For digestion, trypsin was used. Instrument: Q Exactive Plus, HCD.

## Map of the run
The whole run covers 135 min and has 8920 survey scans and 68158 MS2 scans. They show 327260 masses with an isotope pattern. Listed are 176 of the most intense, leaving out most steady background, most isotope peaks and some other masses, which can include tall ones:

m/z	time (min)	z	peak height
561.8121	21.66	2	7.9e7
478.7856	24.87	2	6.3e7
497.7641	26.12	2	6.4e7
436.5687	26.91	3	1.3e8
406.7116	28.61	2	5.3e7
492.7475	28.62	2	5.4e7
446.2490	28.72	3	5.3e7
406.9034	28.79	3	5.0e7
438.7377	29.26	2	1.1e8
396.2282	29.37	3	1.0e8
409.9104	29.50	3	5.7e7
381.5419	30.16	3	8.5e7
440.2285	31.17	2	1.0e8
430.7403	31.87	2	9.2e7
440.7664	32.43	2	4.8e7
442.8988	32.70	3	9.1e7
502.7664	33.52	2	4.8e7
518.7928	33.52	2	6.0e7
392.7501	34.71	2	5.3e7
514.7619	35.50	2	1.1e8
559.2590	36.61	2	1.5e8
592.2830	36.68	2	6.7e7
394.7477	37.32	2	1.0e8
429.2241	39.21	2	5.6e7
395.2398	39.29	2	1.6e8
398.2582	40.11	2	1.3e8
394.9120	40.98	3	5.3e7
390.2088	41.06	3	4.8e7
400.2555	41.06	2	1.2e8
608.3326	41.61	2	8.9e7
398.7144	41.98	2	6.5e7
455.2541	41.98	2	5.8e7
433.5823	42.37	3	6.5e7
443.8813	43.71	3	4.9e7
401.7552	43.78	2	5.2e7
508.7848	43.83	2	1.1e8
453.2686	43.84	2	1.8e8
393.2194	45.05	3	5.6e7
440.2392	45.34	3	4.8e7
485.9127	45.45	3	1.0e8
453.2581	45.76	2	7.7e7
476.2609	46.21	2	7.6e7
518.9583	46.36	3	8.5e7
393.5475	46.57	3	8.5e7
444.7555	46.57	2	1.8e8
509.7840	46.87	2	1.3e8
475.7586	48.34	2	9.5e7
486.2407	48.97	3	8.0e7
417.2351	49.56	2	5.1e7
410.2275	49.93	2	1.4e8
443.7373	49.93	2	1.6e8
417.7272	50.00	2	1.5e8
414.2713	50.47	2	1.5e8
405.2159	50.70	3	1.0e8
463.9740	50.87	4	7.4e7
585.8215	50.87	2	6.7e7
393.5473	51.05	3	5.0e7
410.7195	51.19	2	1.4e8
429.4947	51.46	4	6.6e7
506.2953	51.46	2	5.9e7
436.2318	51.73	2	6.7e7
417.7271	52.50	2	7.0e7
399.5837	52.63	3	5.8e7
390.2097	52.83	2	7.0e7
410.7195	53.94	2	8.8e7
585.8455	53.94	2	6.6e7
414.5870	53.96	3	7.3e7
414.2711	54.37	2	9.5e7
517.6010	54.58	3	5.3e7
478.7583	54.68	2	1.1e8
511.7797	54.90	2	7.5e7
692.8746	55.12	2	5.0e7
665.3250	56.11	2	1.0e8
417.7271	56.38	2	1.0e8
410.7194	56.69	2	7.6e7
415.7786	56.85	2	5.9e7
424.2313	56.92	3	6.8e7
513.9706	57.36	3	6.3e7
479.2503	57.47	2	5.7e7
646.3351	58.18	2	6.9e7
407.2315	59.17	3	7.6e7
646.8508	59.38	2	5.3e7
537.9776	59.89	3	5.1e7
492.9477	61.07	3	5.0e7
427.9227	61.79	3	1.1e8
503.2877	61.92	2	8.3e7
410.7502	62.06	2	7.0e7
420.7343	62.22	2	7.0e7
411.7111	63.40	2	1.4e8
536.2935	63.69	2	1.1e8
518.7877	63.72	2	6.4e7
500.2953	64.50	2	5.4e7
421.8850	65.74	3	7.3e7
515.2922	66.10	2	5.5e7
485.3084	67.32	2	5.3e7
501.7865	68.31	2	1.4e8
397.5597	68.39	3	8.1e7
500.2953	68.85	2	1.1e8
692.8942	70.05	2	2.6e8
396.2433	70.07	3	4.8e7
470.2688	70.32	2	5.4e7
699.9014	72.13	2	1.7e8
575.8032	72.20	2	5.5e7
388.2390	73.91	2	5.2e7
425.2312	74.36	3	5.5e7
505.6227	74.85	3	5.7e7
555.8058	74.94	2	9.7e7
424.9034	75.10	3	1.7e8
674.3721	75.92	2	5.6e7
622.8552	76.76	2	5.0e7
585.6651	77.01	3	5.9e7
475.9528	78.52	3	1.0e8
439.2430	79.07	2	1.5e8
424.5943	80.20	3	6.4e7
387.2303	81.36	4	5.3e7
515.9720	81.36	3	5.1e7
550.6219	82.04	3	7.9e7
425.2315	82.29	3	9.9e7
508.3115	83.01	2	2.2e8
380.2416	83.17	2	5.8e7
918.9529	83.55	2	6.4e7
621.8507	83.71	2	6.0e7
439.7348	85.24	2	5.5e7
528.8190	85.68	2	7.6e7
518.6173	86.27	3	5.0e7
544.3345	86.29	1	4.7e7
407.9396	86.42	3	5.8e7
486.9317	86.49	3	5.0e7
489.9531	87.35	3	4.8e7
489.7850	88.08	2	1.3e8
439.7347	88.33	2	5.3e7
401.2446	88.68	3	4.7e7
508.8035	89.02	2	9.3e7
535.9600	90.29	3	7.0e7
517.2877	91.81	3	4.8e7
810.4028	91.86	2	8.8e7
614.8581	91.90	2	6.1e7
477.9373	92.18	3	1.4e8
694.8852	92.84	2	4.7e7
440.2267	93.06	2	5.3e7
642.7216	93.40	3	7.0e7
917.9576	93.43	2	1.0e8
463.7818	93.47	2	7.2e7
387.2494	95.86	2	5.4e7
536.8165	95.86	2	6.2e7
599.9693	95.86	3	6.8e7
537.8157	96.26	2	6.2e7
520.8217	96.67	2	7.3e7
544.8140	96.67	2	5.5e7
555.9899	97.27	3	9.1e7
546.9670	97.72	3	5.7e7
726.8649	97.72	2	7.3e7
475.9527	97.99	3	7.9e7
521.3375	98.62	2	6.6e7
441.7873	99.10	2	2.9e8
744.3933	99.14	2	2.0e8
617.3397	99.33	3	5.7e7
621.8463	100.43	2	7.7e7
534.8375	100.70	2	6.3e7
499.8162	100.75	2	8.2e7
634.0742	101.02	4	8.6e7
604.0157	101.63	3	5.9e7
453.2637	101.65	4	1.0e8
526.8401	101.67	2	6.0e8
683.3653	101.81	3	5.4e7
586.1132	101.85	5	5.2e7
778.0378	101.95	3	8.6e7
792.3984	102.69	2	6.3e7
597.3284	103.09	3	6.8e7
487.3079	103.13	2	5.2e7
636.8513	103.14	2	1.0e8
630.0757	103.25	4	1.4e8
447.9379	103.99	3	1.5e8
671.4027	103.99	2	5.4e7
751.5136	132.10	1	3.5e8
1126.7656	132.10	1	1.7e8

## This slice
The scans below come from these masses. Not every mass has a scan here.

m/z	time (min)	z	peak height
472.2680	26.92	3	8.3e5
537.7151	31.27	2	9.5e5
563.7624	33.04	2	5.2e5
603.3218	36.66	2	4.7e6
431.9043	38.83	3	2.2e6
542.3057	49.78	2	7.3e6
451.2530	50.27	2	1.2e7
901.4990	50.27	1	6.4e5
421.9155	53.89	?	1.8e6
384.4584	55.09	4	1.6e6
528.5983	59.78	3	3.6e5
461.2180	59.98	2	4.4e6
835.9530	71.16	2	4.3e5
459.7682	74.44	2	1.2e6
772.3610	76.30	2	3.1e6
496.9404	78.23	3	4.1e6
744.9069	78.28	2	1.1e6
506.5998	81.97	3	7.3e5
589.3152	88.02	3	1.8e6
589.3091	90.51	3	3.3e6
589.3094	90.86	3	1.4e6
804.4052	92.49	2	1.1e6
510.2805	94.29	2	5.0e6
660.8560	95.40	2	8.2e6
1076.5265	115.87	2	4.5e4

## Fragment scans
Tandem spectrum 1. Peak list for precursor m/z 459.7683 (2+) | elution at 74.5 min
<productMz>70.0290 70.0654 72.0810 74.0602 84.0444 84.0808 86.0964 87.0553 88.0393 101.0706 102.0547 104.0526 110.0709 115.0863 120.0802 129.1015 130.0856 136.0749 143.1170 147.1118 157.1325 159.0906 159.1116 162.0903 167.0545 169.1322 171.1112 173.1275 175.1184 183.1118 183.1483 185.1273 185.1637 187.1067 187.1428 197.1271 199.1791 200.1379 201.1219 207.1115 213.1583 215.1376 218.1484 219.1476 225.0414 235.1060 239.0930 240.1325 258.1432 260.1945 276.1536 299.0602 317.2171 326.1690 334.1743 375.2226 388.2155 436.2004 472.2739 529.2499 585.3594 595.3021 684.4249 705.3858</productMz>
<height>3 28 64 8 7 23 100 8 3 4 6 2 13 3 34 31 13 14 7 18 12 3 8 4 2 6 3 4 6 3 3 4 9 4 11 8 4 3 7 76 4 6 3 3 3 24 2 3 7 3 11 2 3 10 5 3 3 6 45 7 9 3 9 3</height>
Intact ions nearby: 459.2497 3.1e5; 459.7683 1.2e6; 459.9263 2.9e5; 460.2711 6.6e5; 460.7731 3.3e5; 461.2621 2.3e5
Peptide candidates:
1. SFVIPVEK (prob. 99%)
Peak annotations: 70.0654 -> immonium P | 72.0810 -> immonium V | 84.0444 -> immonium E-H2O | 84.0808 -> immonium K-NH3 | 86.0964 -> immonium L/I | 102.0547 -> immonium E | 120.0802 -> immonium F | 129.1015 -> y1-H2O+ | 130.0856 -> y1-NH3+ | 147.1118 -> y1+ | 169.1322 -> PV-CO internal | 185.1637 -> VI-CO internal | 197.1271 -> PV internal | 207.1115 -> a2+ | 213.1583 -> VI internal | 235.1060 -> b2+ | 258.1432 -> y2-H2O+ | 276.1536 -> y2+ | 326.1690 -> PVE internal | 334.1743 -> b3+ | 375.2226 -> y3+ | 472.2739 -> y4+ | 585.3594 -> y5+ | 684.4249 -> y6+

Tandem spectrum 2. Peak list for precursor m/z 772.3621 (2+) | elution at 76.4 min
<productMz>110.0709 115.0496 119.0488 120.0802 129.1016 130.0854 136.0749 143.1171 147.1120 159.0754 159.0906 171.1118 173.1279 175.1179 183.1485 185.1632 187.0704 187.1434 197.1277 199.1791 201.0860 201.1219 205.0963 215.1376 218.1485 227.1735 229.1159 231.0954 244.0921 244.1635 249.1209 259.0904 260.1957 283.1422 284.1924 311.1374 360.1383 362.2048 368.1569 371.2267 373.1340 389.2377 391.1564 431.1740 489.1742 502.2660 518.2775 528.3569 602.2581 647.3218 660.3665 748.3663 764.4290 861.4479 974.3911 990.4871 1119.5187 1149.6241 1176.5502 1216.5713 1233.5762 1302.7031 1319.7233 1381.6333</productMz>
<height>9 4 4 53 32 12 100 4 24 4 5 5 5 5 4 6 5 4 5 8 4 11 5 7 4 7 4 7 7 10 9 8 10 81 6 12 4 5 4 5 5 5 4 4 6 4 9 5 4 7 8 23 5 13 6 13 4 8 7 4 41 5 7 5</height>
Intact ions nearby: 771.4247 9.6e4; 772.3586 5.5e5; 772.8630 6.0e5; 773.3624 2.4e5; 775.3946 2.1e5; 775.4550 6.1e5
Peptide candidates:
1. YFGGEEITEEEIK (prob. 99%)
Peak annotations: 115.0496 -> GG internal | 120.0802 -> immonium F | 129.1016 -> y1-H2O+ | 130.0854 -> y1-NH3+ | 136.0749 -> immonium Y | 147.1120 -> y1+ | 159.0754 -> GE-CO internal | 187.0704 -> GE internal | 187.1434 -> IT-CO internal | 197.1277 -> IT-H2O internal | 205.0963 -> FG internal | 215.1376 -> IT internal | 231.0954 -> TE internal | 244.0921 -> GGE internal | 259.0904 -> EE internal | 260.1957 -> y2+ | 283.1422 -> a2+ | 311.1374 -> b2+ | 360.1383 -> TEE internal | 368.1569 -> b3+ | 371.2267 -> y3-H2O+ | 373.1340 -> GGEE internal | 389.2377 -> y3+ | 391.1564 -> FGGE internal | 518.2775 -> y4+ | 647.3218 -> y5+ | 748.3663 -> y6+ | 861.4479 -> y7+ | 990.4871 -> y8+ | 1119.5187 -> y9+ | 1176.5502 -> y10+ | 1233.5762 -> y11+

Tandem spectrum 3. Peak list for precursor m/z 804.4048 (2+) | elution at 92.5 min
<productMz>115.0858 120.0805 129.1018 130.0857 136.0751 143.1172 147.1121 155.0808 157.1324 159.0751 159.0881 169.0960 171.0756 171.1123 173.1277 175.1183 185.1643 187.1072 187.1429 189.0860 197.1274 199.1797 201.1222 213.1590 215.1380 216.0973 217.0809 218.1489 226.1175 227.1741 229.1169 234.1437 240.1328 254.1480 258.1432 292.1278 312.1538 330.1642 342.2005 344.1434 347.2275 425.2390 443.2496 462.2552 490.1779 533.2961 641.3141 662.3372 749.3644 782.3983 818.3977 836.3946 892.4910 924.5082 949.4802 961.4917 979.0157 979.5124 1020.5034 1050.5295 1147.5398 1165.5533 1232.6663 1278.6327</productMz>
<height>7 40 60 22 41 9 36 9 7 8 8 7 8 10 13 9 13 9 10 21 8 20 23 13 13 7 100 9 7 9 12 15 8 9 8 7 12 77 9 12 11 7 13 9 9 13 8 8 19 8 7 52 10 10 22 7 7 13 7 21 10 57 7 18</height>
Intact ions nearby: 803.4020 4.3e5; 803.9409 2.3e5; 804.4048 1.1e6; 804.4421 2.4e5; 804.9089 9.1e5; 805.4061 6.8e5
Peptide candidates:
1. SELIDTISSEADISK (prob. 99%)
Peak annotations: 129.1018 -> y1-H2O+ | 130.0857 -> y1-NH3+ | 147.1121 -> y1+ | 173.1277 -> IS-CO internal | 187.1429 -> TI-CO internal | 189.0860 -> a2+ | 197.1274 -> TI-H2O internal | 199.1797 -> LI-CO internal | 201.1222 -> IS internal | 215.1380 -> TI internal | 217.0809 -> b2+ | 227.1741 -> LI internal | 229.1169 -> ID internal | 234.1437 -> y2+ | 312.1538 -> b3-H2O+ | 330.1642 -> b3+ | 342.2005 -> LID internal | 347.2275 -> y3+ | 425.2390 -> b4-H2O+ | 443.2496 -> b4+ | 462.2552 -> y4+ | 533.2961 -> y5+ | 641.3141 -> b6-H2O+ | 662.3372 -> y6+ | 749.3644 -> y7+ | 836.3946 -> y8+ | 949.4802 -> y9+ | 1050.5295 -> y10+ | 1147.5398 -> y11-H2O+ | 1165.5533 -> y11+ | 1278.6327 -> y12+

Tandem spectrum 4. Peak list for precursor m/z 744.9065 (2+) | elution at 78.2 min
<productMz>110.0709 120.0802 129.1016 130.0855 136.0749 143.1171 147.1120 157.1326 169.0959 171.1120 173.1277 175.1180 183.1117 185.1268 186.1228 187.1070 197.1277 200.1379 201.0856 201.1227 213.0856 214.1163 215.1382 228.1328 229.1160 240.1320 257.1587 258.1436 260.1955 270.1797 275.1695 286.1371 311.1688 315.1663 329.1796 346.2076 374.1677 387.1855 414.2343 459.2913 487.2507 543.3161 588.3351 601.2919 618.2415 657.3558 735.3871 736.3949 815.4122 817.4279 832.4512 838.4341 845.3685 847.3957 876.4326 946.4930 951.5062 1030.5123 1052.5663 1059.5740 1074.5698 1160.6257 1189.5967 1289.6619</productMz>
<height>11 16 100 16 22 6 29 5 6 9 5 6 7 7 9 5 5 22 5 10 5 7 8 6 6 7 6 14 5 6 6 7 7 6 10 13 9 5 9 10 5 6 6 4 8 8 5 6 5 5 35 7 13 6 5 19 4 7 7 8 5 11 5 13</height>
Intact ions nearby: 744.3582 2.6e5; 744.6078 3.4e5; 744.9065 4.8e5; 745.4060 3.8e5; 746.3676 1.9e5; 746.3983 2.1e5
Peptide candidates:
1. AKETLNPFEIAQK (prob. 99%)
Peak annotations: 120.0802 -> immonium F | 129.1016 -> y1-H2O+ | 130.0855 -> y1-NH3+ | 147.1120 -> y1+ | 157.1326 -> IA-CO internal | 183.1117 -> b2-NH3+ | 185.1268 -> IA internal | 197.1277 -> TL-H2O internal | 200.1379 -> b2+ | 215.1382 -> TL internal | 228.1328 -> LN internal | 257.1587 -> y2-H2O+ | 258.1436 -> y2-NH3+ | 275.1695 -> y2+ | 311.1688 -> b3-H2O+ | 329.1796 -> b3+ | 346.2076 -> y3+ | 374.1677 -> PFE internal | 459.2913 -> y4+ | 487.2507 -> PFEI internal | 543.3161 -> b5+ | 588.3351 -> y5+ | 657.3558 -> b6+ | 736.3949 -> p-NH3++ | 832.4512 -> y7+ | 946.4930 -> y8+ | 1030.5123 -> b9+ | 1059.5740 -> y9+ | 1160.6257 -> y10+ | 1289.6619 -> y11+

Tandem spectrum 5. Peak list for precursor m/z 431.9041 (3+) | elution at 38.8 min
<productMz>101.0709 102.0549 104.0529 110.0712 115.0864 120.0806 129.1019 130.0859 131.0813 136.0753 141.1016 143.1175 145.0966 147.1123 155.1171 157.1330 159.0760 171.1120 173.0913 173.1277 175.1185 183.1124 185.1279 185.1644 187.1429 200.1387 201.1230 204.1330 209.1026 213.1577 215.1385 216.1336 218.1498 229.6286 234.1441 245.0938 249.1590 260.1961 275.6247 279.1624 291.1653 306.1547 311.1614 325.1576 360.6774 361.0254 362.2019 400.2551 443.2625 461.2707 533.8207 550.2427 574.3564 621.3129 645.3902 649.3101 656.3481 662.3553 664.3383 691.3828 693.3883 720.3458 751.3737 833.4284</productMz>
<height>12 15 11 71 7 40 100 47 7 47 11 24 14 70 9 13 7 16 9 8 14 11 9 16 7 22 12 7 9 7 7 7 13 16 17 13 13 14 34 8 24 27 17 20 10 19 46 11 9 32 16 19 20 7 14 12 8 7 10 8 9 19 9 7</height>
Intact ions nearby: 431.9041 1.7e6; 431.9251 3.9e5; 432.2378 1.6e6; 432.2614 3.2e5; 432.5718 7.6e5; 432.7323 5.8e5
Peptide candidates:
1. PAHPM(ox)VAIVAGSK (prob. 90%)
2. PAHP(ox)MVAIVAGSK (prob. 10%)
Too few site-determining ions to place the modification firmly.
Peak annotations for the first candidate: 104.0529 -> immonium M | 110.0712 -> immonium H | 129.1019 -> y1-H2O+ | 130.0859 -> y1-NH3+ | 141.1016 -> a2+ | 143.1175 -> VA-CO internal | 147.1123 -> y1+ | 157.1330 -> AI-CO internal | 171.1120 -> VA internal | 173.0913 -> y4-NH3++ | 185.1279 -> AI internal | 185.1644 -> IV-CO internal | 209.1026 -> AH internal | 213.1577 -> IV internal | 216.1336 -> y2-H2O+ | 234.1441 -> y2+ | 245.0938 -> PM(ox) internal | 275.6247 -> b5++ | 291.1653 -> y3+ | 306.1547 -> b3+ | 325.1576 -> b6++ | 360.6774 -> b7++ | 362.2019 -> y4+ | 443.2625 -> y5-H2O+ | 461.2707 -> y5+ | 550.2427 -> b5+ | 574.3564 -> y6+ | 621.3129 -> a6+ | 645.3902 -> y7+ | 649.3101 -> b6+ | 656.3481 -> b7-CH4SO+ | 720.3458 -> b7+ | 833.4284 -> b8+

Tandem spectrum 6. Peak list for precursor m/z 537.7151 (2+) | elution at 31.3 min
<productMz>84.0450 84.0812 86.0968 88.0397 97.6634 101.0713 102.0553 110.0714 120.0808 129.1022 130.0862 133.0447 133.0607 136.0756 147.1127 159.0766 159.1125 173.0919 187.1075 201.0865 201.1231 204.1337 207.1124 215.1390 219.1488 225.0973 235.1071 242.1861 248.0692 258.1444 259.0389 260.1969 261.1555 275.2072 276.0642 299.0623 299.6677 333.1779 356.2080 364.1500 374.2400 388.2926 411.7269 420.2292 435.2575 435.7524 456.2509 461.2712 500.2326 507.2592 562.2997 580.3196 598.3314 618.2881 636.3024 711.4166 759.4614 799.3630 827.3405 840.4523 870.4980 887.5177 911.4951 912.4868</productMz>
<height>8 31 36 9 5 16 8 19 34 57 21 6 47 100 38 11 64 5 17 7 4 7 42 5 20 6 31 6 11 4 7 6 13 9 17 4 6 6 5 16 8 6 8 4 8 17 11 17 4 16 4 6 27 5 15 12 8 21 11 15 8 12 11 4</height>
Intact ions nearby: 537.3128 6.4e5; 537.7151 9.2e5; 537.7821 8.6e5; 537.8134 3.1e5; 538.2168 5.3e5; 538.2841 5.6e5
Peptide candidates:
1. DC(cam)YESC(cam)LK (prob. 99%)
Peak annotations: 84.0450 -> immonium E-H2O | 84.0812 -> immonium K-NH3 | 86.0968 -> immonium L/I | 88.0397 -> a1+ | 102.0553 -> immonium E | 129.1022 -> y1-H2O+ | 130.0862 -> y1-NH3+ | 133.0447 -> immonium C(cam) | 136.0756 -> immonium Y | 147.1127 -> y1+ | 242.1861 -> y2-H2O+ | 248.0692 -> a2+ | 260.1969 -> y2+ | 276.0642 -> b2+ | 420.2292 -> y3+ | 507.2592 -> y4+ | 618.2881 -> y5-H2O+ | 636.3024 -> y5+ | 799.3630 -> y6+
Probable second peptide in the scan: YAEIHSIGGK/2 at m/z 537.78, with 204.1337 -> y2+ | 235.1071 -> b2+ | 261.1555 -> y3+ | 364.1500 -> b3+ | 374.2400 -> y4+ | 461.2712 -> y5+ | 598.3314 -> y6+ | 711.4166 -> y7+ | 840.4523 -> y8+ | 911.4951 -> y9+

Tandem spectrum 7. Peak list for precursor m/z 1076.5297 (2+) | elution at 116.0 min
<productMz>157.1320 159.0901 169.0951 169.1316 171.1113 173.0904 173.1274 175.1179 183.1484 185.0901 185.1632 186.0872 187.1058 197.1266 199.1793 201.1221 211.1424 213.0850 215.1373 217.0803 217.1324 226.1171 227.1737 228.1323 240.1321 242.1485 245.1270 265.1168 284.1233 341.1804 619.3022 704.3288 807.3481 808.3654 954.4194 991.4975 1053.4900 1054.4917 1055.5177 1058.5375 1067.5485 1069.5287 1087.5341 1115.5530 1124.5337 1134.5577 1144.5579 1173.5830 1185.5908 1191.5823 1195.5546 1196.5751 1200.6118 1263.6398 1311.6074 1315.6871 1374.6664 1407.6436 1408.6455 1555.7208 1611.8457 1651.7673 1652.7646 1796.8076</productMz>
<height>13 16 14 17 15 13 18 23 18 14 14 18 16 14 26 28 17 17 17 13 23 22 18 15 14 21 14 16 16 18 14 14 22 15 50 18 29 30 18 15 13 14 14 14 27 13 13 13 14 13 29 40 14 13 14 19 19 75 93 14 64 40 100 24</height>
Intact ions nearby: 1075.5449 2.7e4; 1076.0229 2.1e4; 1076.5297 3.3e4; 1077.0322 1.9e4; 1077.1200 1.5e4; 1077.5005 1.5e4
Peptide candidates:
1. LLQGSPFPDAAVFGMAC(cam)AAAR as its M+2 isotope (prob. 95%)
Peak annotations: 175.1179 -> y1+ | 199.1793 -> a2+ | 227.1737 -> b2+ | 242.1485 -> AAV internal | 284.1233 -> PDA internal | 619.3022 -> y6+ | 704.3288 -> y14++ | 807.3481 -> y8+ | 954.4194 -> y9+ | 1053.4900 -> y10+ | 1054.4917 -> y10+ isotope | 1124.5337 -> y11+ | 1195.5546 -> y12+ | 1407.6436 -> y14+ | 1408.6455 -> y14+ isotope | 1651.7673 -> y16+ | 1652.7646 -> y16+ isotope

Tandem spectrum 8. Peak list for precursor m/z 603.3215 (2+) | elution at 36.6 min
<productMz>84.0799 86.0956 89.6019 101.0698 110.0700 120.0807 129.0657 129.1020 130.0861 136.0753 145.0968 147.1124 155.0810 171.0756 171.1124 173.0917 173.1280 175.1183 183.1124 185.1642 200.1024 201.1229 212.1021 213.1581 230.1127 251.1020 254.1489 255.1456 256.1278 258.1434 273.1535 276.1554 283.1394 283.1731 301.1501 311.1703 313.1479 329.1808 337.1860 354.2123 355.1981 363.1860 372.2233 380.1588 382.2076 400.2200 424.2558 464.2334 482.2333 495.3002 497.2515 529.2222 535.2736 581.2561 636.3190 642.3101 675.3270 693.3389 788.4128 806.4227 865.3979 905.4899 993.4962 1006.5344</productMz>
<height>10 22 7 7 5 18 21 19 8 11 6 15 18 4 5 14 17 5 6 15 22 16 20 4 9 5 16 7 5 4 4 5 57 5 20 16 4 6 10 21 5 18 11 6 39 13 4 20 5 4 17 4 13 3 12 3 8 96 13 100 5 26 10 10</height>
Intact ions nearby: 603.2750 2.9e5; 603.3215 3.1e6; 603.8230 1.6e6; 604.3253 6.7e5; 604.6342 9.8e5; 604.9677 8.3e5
Peptide candidates:
1. AGATVIGTATSEK (prob. 99%)
Peak annotations: 84.0799 -> immonium K-NH3 | 86.0956 -> immonium L/I | 101.0698 -> a2+ | 129.0657 -> b2+ | 129.1020 -> y1-H2O+ | 130.0861 -> y1-NH3+ | 145.0968 -> AT-CO internal | 147.1124 -> y1+ | 155.0810 -> AT-H2O internal | 171.1124 -> IG internal | 173.0917 -> AT internal | 173.1280 -> TV-CO internal | 183.1124 -> TV-H2O internal | 185.1642 -> VI-CO internal | 200.1024 -> b3+ | 201.1229 -> TV internal | 212.1021 -> GAT-H2O internal | 213.1581 -> VI internal | 230.1127 -> GAT internal | 258.1434 -> y2-H2O+ | 273.1535 -> a4+ | 276.1554 -> y2+ | 283.1394 -> b4-H2O+ | 301.1501 -> b4+ | 329.1808 -> GATV internal | 363.1860 -> y3+ | 372.2233 -> a5+ | 382.2076 -> b5-H2O+ | 400.2200 -> b5+ | 464.2334 -> y4+ | 535.2736 -> y5+ | 636.3190 -> y6+ | 675.3270 -> y7-H2O+ | 693.3389 -> y7+ | 788.4128 -> y8-H2O+ | 806.4227 -> y8+ | 905.4899 -> y9+ | 1006.5344 -> y10+

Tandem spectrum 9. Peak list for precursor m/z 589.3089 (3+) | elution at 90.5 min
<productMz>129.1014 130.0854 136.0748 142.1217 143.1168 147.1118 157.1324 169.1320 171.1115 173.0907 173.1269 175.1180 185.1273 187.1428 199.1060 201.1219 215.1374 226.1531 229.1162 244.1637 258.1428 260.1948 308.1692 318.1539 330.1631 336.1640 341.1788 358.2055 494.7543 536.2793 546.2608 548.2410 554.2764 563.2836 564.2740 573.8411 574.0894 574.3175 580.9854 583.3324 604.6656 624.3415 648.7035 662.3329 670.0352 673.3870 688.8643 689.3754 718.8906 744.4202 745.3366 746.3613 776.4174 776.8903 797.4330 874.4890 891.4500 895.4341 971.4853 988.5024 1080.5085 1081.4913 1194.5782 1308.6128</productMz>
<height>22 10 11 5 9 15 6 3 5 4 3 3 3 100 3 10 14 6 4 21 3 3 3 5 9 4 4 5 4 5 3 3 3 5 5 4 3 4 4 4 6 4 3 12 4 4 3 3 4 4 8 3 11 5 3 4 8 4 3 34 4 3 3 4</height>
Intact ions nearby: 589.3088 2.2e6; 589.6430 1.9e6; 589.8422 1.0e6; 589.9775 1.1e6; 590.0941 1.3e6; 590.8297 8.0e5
Peptide candidates:
1. TIDLPTHPN(deam)SFALNPK (prob. 98%)
Peak annotations: 129.1014 -> y1-H2O+ | 130.0854 -> y1-NH3+ | 147.1118 -> y1+ | 157.1324 -> AL-CO internal | 171.1115 -> PT-CO internal | 185.1273 -> AL internal | 187.1428 -> a2+ | 199.1060 -> PT internal | 201.1219 -> ID-CO internal | 215.1374 -> b2+ | 226.1531 -> y2-H2O+ | 229.1162 -> ID internal | 244.1637 -> y2+ | 318.1539 -> PTH-H2O internal | 330.1631 -> b3+ | 336.1640 -> PTH internal | 341.1788 -> y3-NH3+ | 358.2055 -> y3+ | 494.7543 -> y9++ | 548.2410 -> PTHPN(deam) internal | 554.2764 -> y10-H2O++ | 563.2836 -> y10++ | 662.3329 -> y12++ | 776.4174 -> y7+ | 891.4500 -> y8+ | 988.5024 -> y9+

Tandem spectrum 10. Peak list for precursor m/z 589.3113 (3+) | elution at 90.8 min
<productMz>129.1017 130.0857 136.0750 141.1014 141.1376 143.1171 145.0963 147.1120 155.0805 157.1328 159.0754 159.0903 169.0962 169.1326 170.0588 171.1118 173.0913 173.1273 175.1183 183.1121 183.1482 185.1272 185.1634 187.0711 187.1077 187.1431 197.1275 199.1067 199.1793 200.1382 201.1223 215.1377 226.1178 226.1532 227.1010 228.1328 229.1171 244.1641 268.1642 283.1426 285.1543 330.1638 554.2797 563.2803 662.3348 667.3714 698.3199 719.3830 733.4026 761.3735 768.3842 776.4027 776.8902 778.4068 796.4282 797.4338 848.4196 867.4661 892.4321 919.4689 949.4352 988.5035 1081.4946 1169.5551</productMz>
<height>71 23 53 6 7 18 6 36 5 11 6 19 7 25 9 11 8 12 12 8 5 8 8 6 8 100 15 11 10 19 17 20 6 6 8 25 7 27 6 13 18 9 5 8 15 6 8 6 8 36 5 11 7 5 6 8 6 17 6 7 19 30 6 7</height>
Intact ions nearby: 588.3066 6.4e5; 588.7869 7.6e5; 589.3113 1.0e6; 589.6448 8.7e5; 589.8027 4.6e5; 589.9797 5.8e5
Peptide candidates:
1. TIDLPTHPNSFALN(deam)PK (prob. 45%)
2. TIDLPTHPN(deam)SFALNPK (prob. 35%)
Too few site-determining ions to place the modification firmly.
Peak annotations for the first candidate: 129.1017 -> y1-H2O+ | 130.0857 -> y1-NH3+ | 147.1120 -> y1+ | 187.1431 -> a2+ | 197.1275 -> b2-H2O+ | 215.1377 -> b2+ | 226.1532 -> y2-H2O+ | 244.1641 -> y2+ | 330.1638 -> b3+ | 554.2797 -> y10-H2O++ | 563.2803 -> y10++ | 662.3348 -> y12++ | 778.4068 -> b7+ | 988.5035 -> y9+

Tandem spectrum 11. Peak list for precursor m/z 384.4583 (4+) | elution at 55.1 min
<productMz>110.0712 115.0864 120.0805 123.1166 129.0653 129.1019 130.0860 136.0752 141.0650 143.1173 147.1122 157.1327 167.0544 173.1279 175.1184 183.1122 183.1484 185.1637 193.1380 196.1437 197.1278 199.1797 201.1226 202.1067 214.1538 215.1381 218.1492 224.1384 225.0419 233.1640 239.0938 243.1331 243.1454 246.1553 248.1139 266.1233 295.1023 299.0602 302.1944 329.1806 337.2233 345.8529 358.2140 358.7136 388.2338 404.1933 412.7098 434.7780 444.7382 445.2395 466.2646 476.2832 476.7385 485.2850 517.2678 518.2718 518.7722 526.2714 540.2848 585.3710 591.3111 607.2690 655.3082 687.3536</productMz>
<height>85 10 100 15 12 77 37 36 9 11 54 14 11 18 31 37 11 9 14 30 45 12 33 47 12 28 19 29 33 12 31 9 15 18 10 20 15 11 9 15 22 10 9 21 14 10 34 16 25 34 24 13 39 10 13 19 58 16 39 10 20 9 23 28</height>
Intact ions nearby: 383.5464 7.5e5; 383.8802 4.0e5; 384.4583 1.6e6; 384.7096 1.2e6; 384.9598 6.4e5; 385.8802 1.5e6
Peptide candidates:
1. QLLEVGAHFGHQAK (prob. 99%)
Peak annotations: 110.0712 -> immonium H | 120.0805 -> immonium F | 129.1019 -> y1-H2O+ | 130.0860 -> y1-NH3+ | 147.1122 -> y1+ | 201.1226 -> y2-NH3+ | 214.1538 -> a2+ | 218.1492 -> y2+ | 224.1384 -> b2-H2O+ | 266.1233 -> GAH internal | 329.1806 -> y3-NH3+ | 337.2233 -> b3-H2O+ | 404.1933 -> y7-NH3++ | 412.7098 -> y7++ | 466.2646 -> b4-H2O+ | 476.7385 -> y9++ | 526.2714 -> y10++ | 540.2848 -> y5+ | 687.3536 -> y6+

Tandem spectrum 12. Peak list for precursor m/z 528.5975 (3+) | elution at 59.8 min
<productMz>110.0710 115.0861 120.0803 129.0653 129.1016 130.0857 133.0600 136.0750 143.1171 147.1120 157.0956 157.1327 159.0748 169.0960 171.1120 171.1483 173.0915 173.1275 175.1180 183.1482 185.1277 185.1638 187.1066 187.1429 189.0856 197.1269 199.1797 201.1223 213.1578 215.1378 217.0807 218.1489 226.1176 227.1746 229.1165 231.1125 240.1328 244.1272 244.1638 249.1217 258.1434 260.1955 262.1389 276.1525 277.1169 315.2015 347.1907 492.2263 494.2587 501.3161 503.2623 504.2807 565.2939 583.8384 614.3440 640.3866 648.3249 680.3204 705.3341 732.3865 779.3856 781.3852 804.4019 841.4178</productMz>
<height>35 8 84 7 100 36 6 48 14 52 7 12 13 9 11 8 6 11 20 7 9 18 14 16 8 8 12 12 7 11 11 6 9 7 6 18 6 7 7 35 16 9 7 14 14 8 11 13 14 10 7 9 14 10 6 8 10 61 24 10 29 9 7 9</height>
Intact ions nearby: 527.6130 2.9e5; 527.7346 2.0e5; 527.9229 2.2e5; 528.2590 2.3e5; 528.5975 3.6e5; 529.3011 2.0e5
Peptide candidates:
1. NKIM(ox)FEVGGVSEEK as its M+1 isotope (prob. 98%)
Peak annotations: 120.0803 -> immonium F | 129.1016 -> y1-H2O+ | 130.0857 -> y1-NH3+ | 147.1120 -> y1+ | 226.1176 -> b2-NH3+ | 244.1272 -> GVS internal | 258.1434 -> y2-H2O+ | 276.1525 -> y2+ | 492.2263 -> y4+ | 503.2623 -> b4+ | 648.3249 -> y6+ | 705.3341 -> y7+ | 779.3856 -> b6+ | 804.4019 -> y8+

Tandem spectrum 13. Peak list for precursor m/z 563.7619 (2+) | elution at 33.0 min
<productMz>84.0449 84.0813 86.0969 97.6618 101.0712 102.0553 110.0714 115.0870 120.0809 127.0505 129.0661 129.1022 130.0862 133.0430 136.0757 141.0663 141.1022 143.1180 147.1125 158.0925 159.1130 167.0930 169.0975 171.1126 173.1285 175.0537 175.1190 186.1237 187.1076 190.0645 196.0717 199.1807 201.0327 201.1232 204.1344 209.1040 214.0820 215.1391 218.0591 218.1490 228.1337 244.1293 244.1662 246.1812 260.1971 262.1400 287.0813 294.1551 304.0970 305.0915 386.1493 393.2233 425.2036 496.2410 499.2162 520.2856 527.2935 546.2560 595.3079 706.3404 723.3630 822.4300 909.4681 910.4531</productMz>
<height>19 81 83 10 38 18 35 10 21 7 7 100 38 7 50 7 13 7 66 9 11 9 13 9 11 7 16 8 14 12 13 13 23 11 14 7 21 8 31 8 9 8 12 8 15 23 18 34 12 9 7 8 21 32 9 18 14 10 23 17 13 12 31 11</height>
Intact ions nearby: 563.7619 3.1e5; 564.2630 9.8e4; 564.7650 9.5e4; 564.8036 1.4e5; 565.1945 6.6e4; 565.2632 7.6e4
Peptide candidates:
1. GC(cam)SVQVAYDK (prob. 99%)
Peak annotations: 84.0449 -> immonium Q-NH3 | 84.0813 -> immonium K-NH3 | 101.0712 -> immonium Q | 129.1022 -> y1-H2O+ | 130.0862 -> y1-NH3+ | 133.0430 -> immonium C(cam) | 136.0757 -> immonium Y | 147.1125 -> y1+ | 190.0645 -> a2+ | 218.0591 -> b2+ | 244.1293 -> y2-H2O+ | 262.1400 -> y2+ | 287.0813 -> b3-H2O+ | 305.0915 -> b3+ | 386.1493 -> b4-H2O+ | 425.2036 -> y3+ | 496.2410 -> y4+ | 595.3079 -> y5+ | 706.3404 -> y6-NH3+ | 723.3630 -> y6+ | 822.4300 -> y7+ | 909.4681 -> y8+

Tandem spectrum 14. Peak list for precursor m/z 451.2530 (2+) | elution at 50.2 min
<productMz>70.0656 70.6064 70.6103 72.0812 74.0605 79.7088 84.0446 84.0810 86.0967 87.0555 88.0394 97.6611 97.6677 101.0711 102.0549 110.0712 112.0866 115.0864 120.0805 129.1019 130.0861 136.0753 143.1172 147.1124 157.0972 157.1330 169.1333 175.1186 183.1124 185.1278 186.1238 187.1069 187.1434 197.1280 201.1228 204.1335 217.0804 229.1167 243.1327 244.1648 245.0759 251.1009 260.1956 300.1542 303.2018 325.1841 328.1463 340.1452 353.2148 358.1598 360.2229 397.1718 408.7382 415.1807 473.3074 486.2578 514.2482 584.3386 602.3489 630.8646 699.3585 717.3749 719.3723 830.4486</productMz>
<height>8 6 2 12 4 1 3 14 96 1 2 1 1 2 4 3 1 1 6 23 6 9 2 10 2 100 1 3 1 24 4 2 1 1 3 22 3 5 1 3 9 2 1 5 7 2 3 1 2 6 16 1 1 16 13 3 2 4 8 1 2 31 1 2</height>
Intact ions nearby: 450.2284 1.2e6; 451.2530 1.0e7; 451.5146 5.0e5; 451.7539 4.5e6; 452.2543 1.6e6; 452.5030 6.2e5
Peptide candidates:
1. ALDELGVGK (prob. 99%)
Peak annotations: 72.0812 -> immonium V | 84.0446 -> immonium E-H2O | 84.0810 -> immonium K-NH3 | 86.0967 -> immonium L/I | 88.0394 -> immonium D | 102.0549 -> immonium E | 129.1019 -> y1-H2O+ | 130.0861 -> y1-NH3+ | 147.1124 -> y1+ | 157.0972 -> GV internal | 157.1330 -> a2+ | 185.1278 -> b2+ | 186.1238 -> y2-H2O+ | 187.1069 -> y2-NH3+ | 201.1228 -> LD-CO internal | 204.1335 -> y2+ | 217.0804 -> DE-CO internal | 229.1167 -> LD internal | 243.1327 -> EL internal | 245.0759 -> DE internal | 300.1542 -> b3+ | 303.2018 -> y3+ | 358.1598 -> LDE internal | 360.2229 -> y4+ | 415.1807 -> DELG internal | 473.3074 -> y5+ | 584.3386 -> y6-H2O+ | 602.3489 -> y6+ | 699.3585 -> y7-H2O+ | 717.3749 -> y7+

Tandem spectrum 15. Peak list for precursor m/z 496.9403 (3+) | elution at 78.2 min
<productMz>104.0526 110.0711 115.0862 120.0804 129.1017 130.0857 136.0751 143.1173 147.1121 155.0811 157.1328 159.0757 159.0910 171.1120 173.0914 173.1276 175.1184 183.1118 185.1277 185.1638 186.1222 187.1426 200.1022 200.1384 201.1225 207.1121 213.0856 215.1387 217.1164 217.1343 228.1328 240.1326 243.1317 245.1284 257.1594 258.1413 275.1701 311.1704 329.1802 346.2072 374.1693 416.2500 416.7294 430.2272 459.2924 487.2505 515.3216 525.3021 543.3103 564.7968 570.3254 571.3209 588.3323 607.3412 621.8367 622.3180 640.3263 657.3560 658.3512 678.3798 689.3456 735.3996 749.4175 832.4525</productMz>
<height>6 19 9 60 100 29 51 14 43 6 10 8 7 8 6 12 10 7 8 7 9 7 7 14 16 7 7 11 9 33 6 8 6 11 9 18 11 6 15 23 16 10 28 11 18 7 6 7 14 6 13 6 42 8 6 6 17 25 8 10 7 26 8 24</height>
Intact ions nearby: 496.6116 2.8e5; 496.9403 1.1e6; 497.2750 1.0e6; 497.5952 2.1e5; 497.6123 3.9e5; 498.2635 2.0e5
The same neutral mass as scan 4, in a different charge state and at about the same time. Recurring here: scan 4's b5+, b6+, y1+, y2+, y3+, y4+, y5+ and y7+.
Peptide candidates:
1. AKETLNPFEIAQK (prob. 99%)
Peak annotations: 120.0804 -> immonium F | 129.1017 -> y1-H2O+ | 130.0857 -> y1-NH3+ | 147.1121 -> y1+ | 157.1328 -> IA-CO internal | 183.1118 -> b2-NH3+ | 185.1277 -> IA internal | 187.1426 -> TL-CO internal | 200.1022 -> AQ internal | 200.1384 -> b2+ | 215.1387 -> TL internal | 217.1343 -> PF-CO internal | 228.1328 -> LN internal | 243.1317 -> EI internal | 245.1284 -> PF internal | 257.1594 -> y2-H2O+ | 258.1413 -> y2-NH3+ | 275.1701 -> y2+ | 311.1704 -> b3-H2O+ | 329.1802 -> b3+ | 346.2072 -> y3+ | 374.1693 -> PFE internal | 416.7294 -> y7++ | 430.2272 -> b4+ | 459.2924 -> y4+ | 487.2505 -> PFEI internal | 525.3021 -> b5-H2O+ | 543.3103 -> b5+ | 570.3254 -> y5-H2O+ | 588.3323 -> y5+ | 640.3263 -> b6-NH3+ | 657.3560 -> b6+ | 735.3996 -> y6+ | 832.4525 -> y7+

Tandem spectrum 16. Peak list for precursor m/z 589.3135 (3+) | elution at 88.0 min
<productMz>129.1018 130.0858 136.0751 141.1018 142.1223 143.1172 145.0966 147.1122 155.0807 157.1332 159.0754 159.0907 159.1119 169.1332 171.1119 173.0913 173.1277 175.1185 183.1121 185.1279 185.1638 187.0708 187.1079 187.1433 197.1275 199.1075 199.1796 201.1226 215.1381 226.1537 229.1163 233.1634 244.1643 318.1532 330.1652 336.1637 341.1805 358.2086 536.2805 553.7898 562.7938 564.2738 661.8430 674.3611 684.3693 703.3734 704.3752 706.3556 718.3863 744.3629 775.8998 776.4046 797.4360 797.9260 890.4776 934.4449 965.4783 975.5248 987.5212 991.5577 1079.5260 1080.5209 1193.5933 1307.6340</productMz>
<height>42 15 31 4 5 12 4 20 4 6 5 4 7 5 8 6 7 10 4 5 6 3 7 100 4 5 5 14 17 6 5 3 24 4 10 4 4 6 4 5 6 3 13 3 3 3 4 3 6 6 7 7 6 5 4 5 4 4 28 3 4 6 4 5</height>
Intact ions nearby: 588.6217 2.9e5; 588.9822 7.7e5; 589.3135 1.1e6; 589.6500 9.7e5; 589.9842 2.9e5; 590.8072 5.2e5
Peptide candidates:
1. TIDLPTHPNSFALNPK as its M+1 isotope (prob. 99%)
Peak annotations: 129.1018 -> y1-H2O+ | 130.0858 -> y1-NH3+ | 147.1122 -> y1+ | 157.1332 -> AL-CO internal | 171.1119 -> PT-CO internal | 185.1279 -> AL internal | 187.1433 -> a2+ | 197.1275 -> b2-H2O+ | 199.1075 -> PT internal | 201.1226 -> ID-CO internal | 215.1381 -> b2+ | 226.1537 -> y2-H2O+ | 229.1163 -> ID internal | 244.1643 -> y2+ | 318.1532 -> PTH-H2O internal | 330.1652 -> b3+ | 336.1637 -> PTH internal | 341.1805 -> y3-NH3+ | 358.2086 -> y3+ | 553.7898 -> y10-H2O++ | 562.7938 -> y10++ | 661.8430 -> y12++ | 718.3863 -> y13++ | 775.8998 -> y14++ | 776.4046 -> y14++ isotope | 890.4776 -> y8+ | 987.5212 -> y9+

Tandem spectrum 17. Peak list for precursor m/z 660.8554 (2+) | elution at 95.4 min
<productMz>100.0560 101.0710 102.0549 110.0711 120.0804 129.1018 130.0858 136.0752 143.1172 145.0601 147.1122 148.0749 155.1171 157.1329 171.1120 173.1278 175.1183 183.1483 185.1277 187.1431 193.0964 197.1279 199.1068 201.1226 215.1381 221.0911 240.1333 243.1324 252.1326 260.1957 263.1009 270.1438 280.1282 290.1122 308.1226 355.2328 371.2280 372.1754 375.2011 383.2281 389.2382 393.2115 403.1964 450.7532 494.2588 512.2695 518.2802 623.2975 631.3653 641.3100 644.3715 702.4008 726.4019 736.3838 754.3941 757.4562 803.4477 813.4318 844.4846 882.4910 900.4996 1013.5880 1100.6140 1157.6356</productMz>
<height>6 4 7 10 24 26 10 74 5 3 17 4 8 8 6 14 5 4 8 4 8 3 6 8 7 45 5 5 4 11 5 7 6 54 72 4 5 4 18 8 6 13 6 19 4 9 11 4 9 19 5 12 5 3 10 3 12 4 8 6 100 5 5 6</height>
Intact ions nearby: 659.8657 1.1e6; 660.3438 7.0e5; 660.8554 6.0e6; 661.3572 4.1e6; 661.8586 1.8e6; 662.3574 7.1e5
Peptide candidates:
1. YGSLPTALEELK (prob. 99%)
Peak annotations: 102.0549 -> immonium E | 129.1018 -> y1-H2O+ | 130.0858 -> y1-NH3+ | 136.0752 -> immonium Y | 145.0601 -> GS internal | 147.1122 -> y1+ | 157.1329 -> AL-CO internal | 171.1120 -> PT-CO internal | 173.1278 -> SL-CO internal | 185.1277 -> AL internal | 193.0964 -> a2+ | 199.1068 -> PT internal | 201.1226 -> SL internal | 215.1381 -> LE-CO internal | 221.0911 -> b2+ | 243.1324 -> LE internal | 252.1326 -> PTA-H2O internal | 260.1957 -> y2+ | 270.1438 -> PTA internal | 280.1282 -> a3+ | 290.1122 -> b3-H2O+ | 308.1226 -> b3+ | 371.2280 -> y3-H2O+ | 372.1754 -> LEE internal | 383.2281 -> LPTA internal | 389.2382 -> y3+ | 403.1964 -> b4-H2O+ | 450.7532 -> y8++ | 512.2695 -> PTALE internal | 518.2802 -> y4+ | 631.3653 -> y5+ | 641.3100 -> PTALEE internal | 702.4008 -> y6+ | 803.4477 -> y7+ | 882.4910 -> y8-H2O+ | 900.4996 -> y8+ | 1013.5880 -> y9+ | 1100.6140 -> y10+ | 1157.6356 -> y11+

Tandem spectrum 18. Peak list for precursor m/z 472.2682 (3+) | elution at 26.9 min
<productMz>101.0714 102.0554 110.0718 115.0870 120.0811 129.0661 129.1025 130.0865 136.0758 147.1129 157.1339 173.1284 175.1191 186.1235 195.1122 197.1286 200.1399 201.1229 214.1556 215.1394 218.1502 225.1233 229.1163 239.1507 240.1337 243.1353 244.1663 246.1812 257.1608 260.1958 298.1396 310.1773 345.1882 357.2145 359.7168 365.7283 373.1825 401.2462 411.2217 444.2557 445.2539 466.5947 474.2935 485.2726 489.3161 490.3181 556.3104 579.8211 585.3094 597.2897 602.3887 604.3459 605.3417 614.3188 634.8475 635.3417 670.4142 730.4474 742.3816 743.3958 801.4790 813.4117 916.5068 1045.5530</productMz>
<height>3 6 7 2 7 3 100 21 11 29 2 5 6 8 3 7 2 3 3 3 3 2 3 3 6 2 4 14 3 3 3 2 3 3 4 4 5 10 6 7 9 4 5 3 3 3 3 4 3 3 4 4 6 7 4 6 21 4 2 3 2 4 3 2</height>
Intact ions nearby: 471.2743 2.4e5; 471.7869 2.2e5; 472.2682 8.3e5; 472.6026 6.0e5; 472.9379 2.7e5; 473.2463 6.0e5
Peptide candidates:
1. KQLEDAGAKVEVK (prob. 99%)
Peak annotations: 101.0714 -> immonium Q | 102.0554 -> immonium E | 120.0811 -> b2-H2O++ | 129.1025 -> y1-H2O+ | 130.0865 -> y1-NH3+ | 147.1129 -> y1+ | 239.1507 -> b2-H2O+ | 240.1337 -> b2-NH3+ | 246.1812 -> y2+ | 257.1608 -> b2+ | 357.2145 -> y3-H2O+ | 365.7283 -> y7++ | 401.2462 -> y8++ | 466.5947 -> p-NH3+++ | 474.2935 -> y4+ | 579.8211 -> y11++ | 585.3094 -> b11++ | 597.2897 -> b5-NH3+ | 602.3887 -> y5+ | 614.3188 -> b5+ | 634.8475 -> b12++ | 635.3417 -> y12-NH3++ | 730.4474 -> y7+ | 742.3816 -> b7+ | 801.4790 -> y8+ | 813.4117 -> b8+ | 916.5068 -> y9+ | 1045.5530 -> y10+

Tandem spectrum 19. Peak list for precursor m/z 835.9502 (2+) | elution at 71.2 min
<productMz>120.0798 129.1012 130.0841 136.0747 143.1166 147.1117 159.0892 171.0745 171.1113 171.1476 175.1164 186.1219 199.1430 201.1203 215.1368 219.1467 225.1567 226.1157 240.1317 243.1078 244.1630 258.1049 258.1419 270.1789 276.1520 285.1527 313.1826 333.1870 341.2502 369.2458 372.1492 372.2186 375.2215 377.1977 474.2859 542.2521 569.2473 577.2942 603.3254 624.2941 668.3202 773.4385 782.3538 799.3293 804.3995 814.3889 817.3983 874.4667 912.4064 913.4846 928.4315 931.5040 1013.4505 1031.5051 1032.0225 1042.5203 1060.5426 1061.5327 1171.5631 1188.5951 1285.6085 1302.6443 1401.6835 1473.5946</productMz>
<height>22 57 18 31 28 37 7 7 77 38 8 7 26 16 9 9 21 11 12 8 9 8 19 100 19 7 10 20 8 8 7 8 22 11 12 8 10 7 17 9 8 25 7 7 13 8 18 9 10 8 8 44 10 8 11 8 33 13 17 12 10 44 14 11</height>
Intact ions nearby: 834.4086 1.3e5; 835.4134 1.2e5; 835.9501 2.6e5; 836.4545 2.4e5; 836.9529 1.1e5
Peptide candidates:
1. AVVVNQEGTGIEVVEK (prob. 99%)
Peak annotations: 129.1012 -> y1-H2O+ | 130.0841 -> y1-NH3+ | 143.1166 -> a2+ | 147.1117 -> y1+ | 171.1113 -> b2+ | 171.1476 -> VV-CO internal | 199.1430 -> VV internal | 243.1078 -> NQ internal | 258.1049 -> QE internal | 258.1419 -> y2-H2O+ | 270.1789 -> b3+ | 276.1520 -> y2+ | 313.1826 -> VVN internal | 341.2502 -> a4+ | 369.2458 -> b4+ | 372.1492 -> NQE internal | 375.2215 -> y3+ | 474.2859 -> y4+ | 603.3254 -> y5+ | 773.4385 -> y7+ | 874.4667 -> y8+ | 913.4846 -> y9-H2O+ | 931.5040 -> y9+ | 1042.5203 -> y10-H2O+ | 1060.5426 -> y10+ | 1171.5631 -> y11-NH3+ | 1188.5951 -> y11+ | 1285.6085 -> y12-NH3+ | 1302.6443 -> y12+

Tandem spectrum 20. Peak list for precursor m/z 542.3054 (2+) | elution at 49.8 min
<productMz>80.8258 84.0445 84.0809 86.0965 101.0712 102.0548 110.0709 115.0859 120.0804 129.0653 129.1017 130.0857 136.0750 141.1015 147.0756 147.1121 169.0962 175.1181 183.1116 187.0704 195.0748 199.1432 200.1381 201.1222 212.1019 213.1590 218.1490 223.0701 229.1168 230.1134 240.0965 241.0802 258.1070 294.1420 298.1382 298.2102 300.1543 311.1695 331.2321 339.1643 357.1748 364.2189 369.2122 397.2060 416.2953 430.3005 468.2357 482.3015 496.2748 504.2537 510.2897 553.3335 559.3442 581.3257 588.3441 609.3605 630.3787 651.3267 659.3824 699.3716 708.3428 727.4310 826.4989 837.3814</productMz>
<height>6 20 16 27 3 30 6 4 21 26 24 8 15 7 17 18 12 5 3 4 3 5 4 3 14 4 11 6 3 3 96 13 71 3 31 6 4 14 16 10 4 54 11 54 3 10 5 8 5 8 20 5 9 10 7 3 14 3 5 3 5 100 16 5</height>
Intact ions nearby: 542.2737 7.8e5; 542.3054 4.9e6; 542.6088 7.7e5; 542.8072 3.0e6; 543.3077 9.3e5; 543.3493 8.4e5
Peptide candidates:
1. EQVPAEVIAK (prob. 99%)
Peak annotations: 84.0445 -> immonium E-H2O | 84.0809 -> immonium K-NH3 | 86.0965 -> immonium L/I | 101.0712 -> immonium Q | 102.0548 -> a1+ | 129.1017 -> y1-H2O+ | 130.0857 -> y1-NH3+ | 141.1015 -> PA-CO internal | 147.1121 -> y1+ | 169.0962 -> PA internal | 200.1381 -> y2-H2O+ | 201.1222 -> y2-NH3+ | 213.1590 -> VI internal | 218.1490 -> y2+ | 229.1168 -> EV internal | 230.1134 -> a2+ | 240.0965 -> b2-H2O+ | 241.0802 -> b2-NH3+ | 258.1070 -> b2+ | 298.1382 -> PAE internal | 300.1543 -> AEV internal | 331.2321 -> y3+ | 339.1643 -> b3-H2O+ | 357.1748 -> b3+ | 364.2189 -> y7++ | 397.2060 -> VPAE internal | 430.3005 -> y4+ | 510.2897 -> PAEVI internal | 559.3442 -> y5+ | 581.3257 -> PAEVIA internal | 630.3787 -> y6+ | 727.4310 -> y7+ | 826.4989 -> y8+

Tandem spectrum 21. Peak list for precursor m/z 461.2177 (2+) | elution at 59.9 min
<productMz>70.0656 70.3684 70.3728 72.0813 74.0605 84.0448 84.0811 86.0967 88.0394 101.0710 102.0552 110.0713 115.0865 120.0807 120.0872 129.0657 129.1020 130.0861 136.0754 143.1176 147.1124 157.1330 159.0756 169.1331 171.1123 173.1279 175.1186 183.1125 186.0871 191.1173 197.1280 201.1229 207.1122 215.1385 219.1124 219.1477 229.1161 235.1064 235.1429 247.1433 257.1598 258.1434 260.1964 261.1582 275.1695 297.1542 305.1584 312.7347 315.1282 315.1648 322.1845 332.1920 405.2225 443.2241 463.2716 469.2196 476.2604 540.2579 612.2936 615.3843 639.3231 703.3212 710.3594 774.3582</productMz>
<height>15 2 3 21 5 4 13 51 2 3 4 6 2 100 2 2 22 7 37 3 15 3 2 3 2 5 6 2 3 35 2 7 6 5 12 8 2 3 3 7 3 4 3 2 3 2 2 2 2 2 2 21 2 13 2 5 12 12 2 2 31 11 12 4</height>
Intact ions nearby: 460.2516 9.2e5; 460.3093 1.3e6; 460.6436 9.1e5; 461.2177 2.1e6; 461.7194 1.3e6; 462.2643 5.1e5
Peptide candidates:
1. FAYAM(ox)FR (prob. 99%)
Peak annotations: 120.0807 -> immonium F | 136.0754 -> immonium Y | 175.1186 -> y1+ | 191.1173 -> a2+ | 219.1124 -> b2+ | 305.1584 -> y2-NH3+ | 322.1845 -> y2+ | 405.2225 -> y3-CH4SO+ | 469.2196 -> y3+ | 476.2604 -> y4-CH4SO+ | 540.2579 -> y4+ | 639.3231 -> y5-CH4SO+ | 703.3212 -> y5+ | 710.3594 -> y6-CH4SO+ | 774.3582 -> y6+

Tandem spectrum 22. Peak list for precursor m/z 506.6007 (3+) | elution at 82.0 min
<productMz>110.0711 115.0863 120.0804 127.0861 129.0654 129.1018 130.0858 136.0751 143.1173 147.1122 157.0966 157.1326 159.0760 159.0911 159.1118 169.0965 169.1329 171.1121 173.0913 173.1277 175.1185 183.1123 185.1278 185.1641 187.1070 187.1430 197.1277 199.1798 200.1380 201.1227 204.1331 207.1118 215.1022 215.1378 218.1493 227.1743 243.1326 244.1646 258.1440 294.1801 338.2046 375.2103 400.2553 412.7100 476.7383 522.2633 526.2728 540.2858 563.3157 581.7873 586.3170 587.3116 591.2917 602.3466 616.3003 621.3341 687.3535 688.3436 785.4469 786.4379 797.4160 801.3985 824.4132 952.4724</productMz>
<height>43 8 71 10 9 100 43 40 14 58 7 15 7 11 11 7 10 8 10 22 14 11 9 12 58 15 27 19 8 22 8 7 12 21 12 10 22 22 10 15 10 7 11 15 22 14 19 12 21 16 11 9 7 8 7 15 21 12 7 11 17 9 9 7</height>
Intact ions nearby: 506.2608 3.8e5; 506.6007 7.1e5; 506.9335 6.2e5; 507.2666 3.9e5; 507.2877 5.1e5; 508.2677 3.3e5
Against scan 11, the neutral mass is about 17.02 Da lighter. Recurring here: that scan's y1+, y2+, y5+, y6+, y7++, y9++ and y10++.
Peptide candidates:
1. (pyro)-QLLEVGAHFGHQAK (prob. 99%)
Peak annotations: 110.0711 -> immonium H | 120.0804 -> immonium F | 129.1018 -> y1-H2O+ | 130.0858 -> y1-NH3+ | 147.1122 -> y1+ | 197.1277 -> a2+ | 200.1380 -> y2-H2O+ | 201.1227 -> y2-NH3+ | 207.1118 -> b2-H2O+ | 218.1493 -> y2+ | 338.2046 -> b3+ | 412.7100 -> y7++ | 476.7383 -> y9++ | 526.2728 -> y10++ | 540.2858 -> y5+ | 581.7873 -> y11-H2O++ | 687.3535 -> y6+ | 824.4132 -> y7+ | 952.4724 -> y9+
Probable second peptide in the scan: HGDLVVITVGEPVGK/3 at m/z 507.29, with 204.1331 -> y2+ | 400.2553 -> y4+ | 522.2633 -> b5+ | 586.3170 -> y6+ | 621.3341 -> b6+

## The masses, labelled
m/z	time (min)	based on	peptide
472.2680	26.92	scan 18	KQLEDAGAKVEVK
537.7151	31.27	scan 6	DC(cam)YESC(cam)LK
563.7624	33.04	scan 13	GC(cam)SVQVAYDK
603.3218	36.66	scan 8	AGATVIGTATSEK
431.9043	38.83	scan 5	PAHPM(ox)VAIVAGSK (site uncertain)
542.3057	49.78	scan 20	EQVPAEVIAK
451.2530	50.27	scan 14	ALDELGVGK
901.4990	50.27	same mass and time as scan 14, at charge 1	ALDELGVGK
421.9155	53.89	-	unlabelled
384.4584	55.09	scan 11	QLLEVGAHFGHQAK
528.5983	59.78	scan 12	NKIM(ox)FEVGGVSEEK as its M+1 isotope
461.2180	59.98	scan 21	FAYAM(ox)FR
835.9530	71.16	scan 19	AVVVNQEGTGIEVVEK
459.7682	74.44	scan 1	SFVIPVEK
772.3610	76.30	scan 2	YFGGEEITEEEIK
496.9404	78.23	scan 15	AKETLNPFEIAQK
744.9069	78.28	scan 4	AKETLNPFEIAQK
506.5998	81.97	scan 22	(pyro)-QLLEVGAHFGHQAK
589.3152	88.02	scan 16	TIDLPTHPNSFALNPK as its M+1 isotope
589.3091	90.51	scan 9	TIDLPTHPN(deam)SFALNPK
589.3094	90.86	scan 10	TIDLPTHPNSFALN(deam)PK (only a guess)
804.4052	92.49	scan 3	SELIDTISSEADISK
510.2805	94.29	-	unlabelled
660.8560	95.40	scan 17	YGSLPTALEELK
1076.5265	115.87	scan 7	LLQGSPFPDAAVFGMAC(cam)AAAR as its M+2 isotope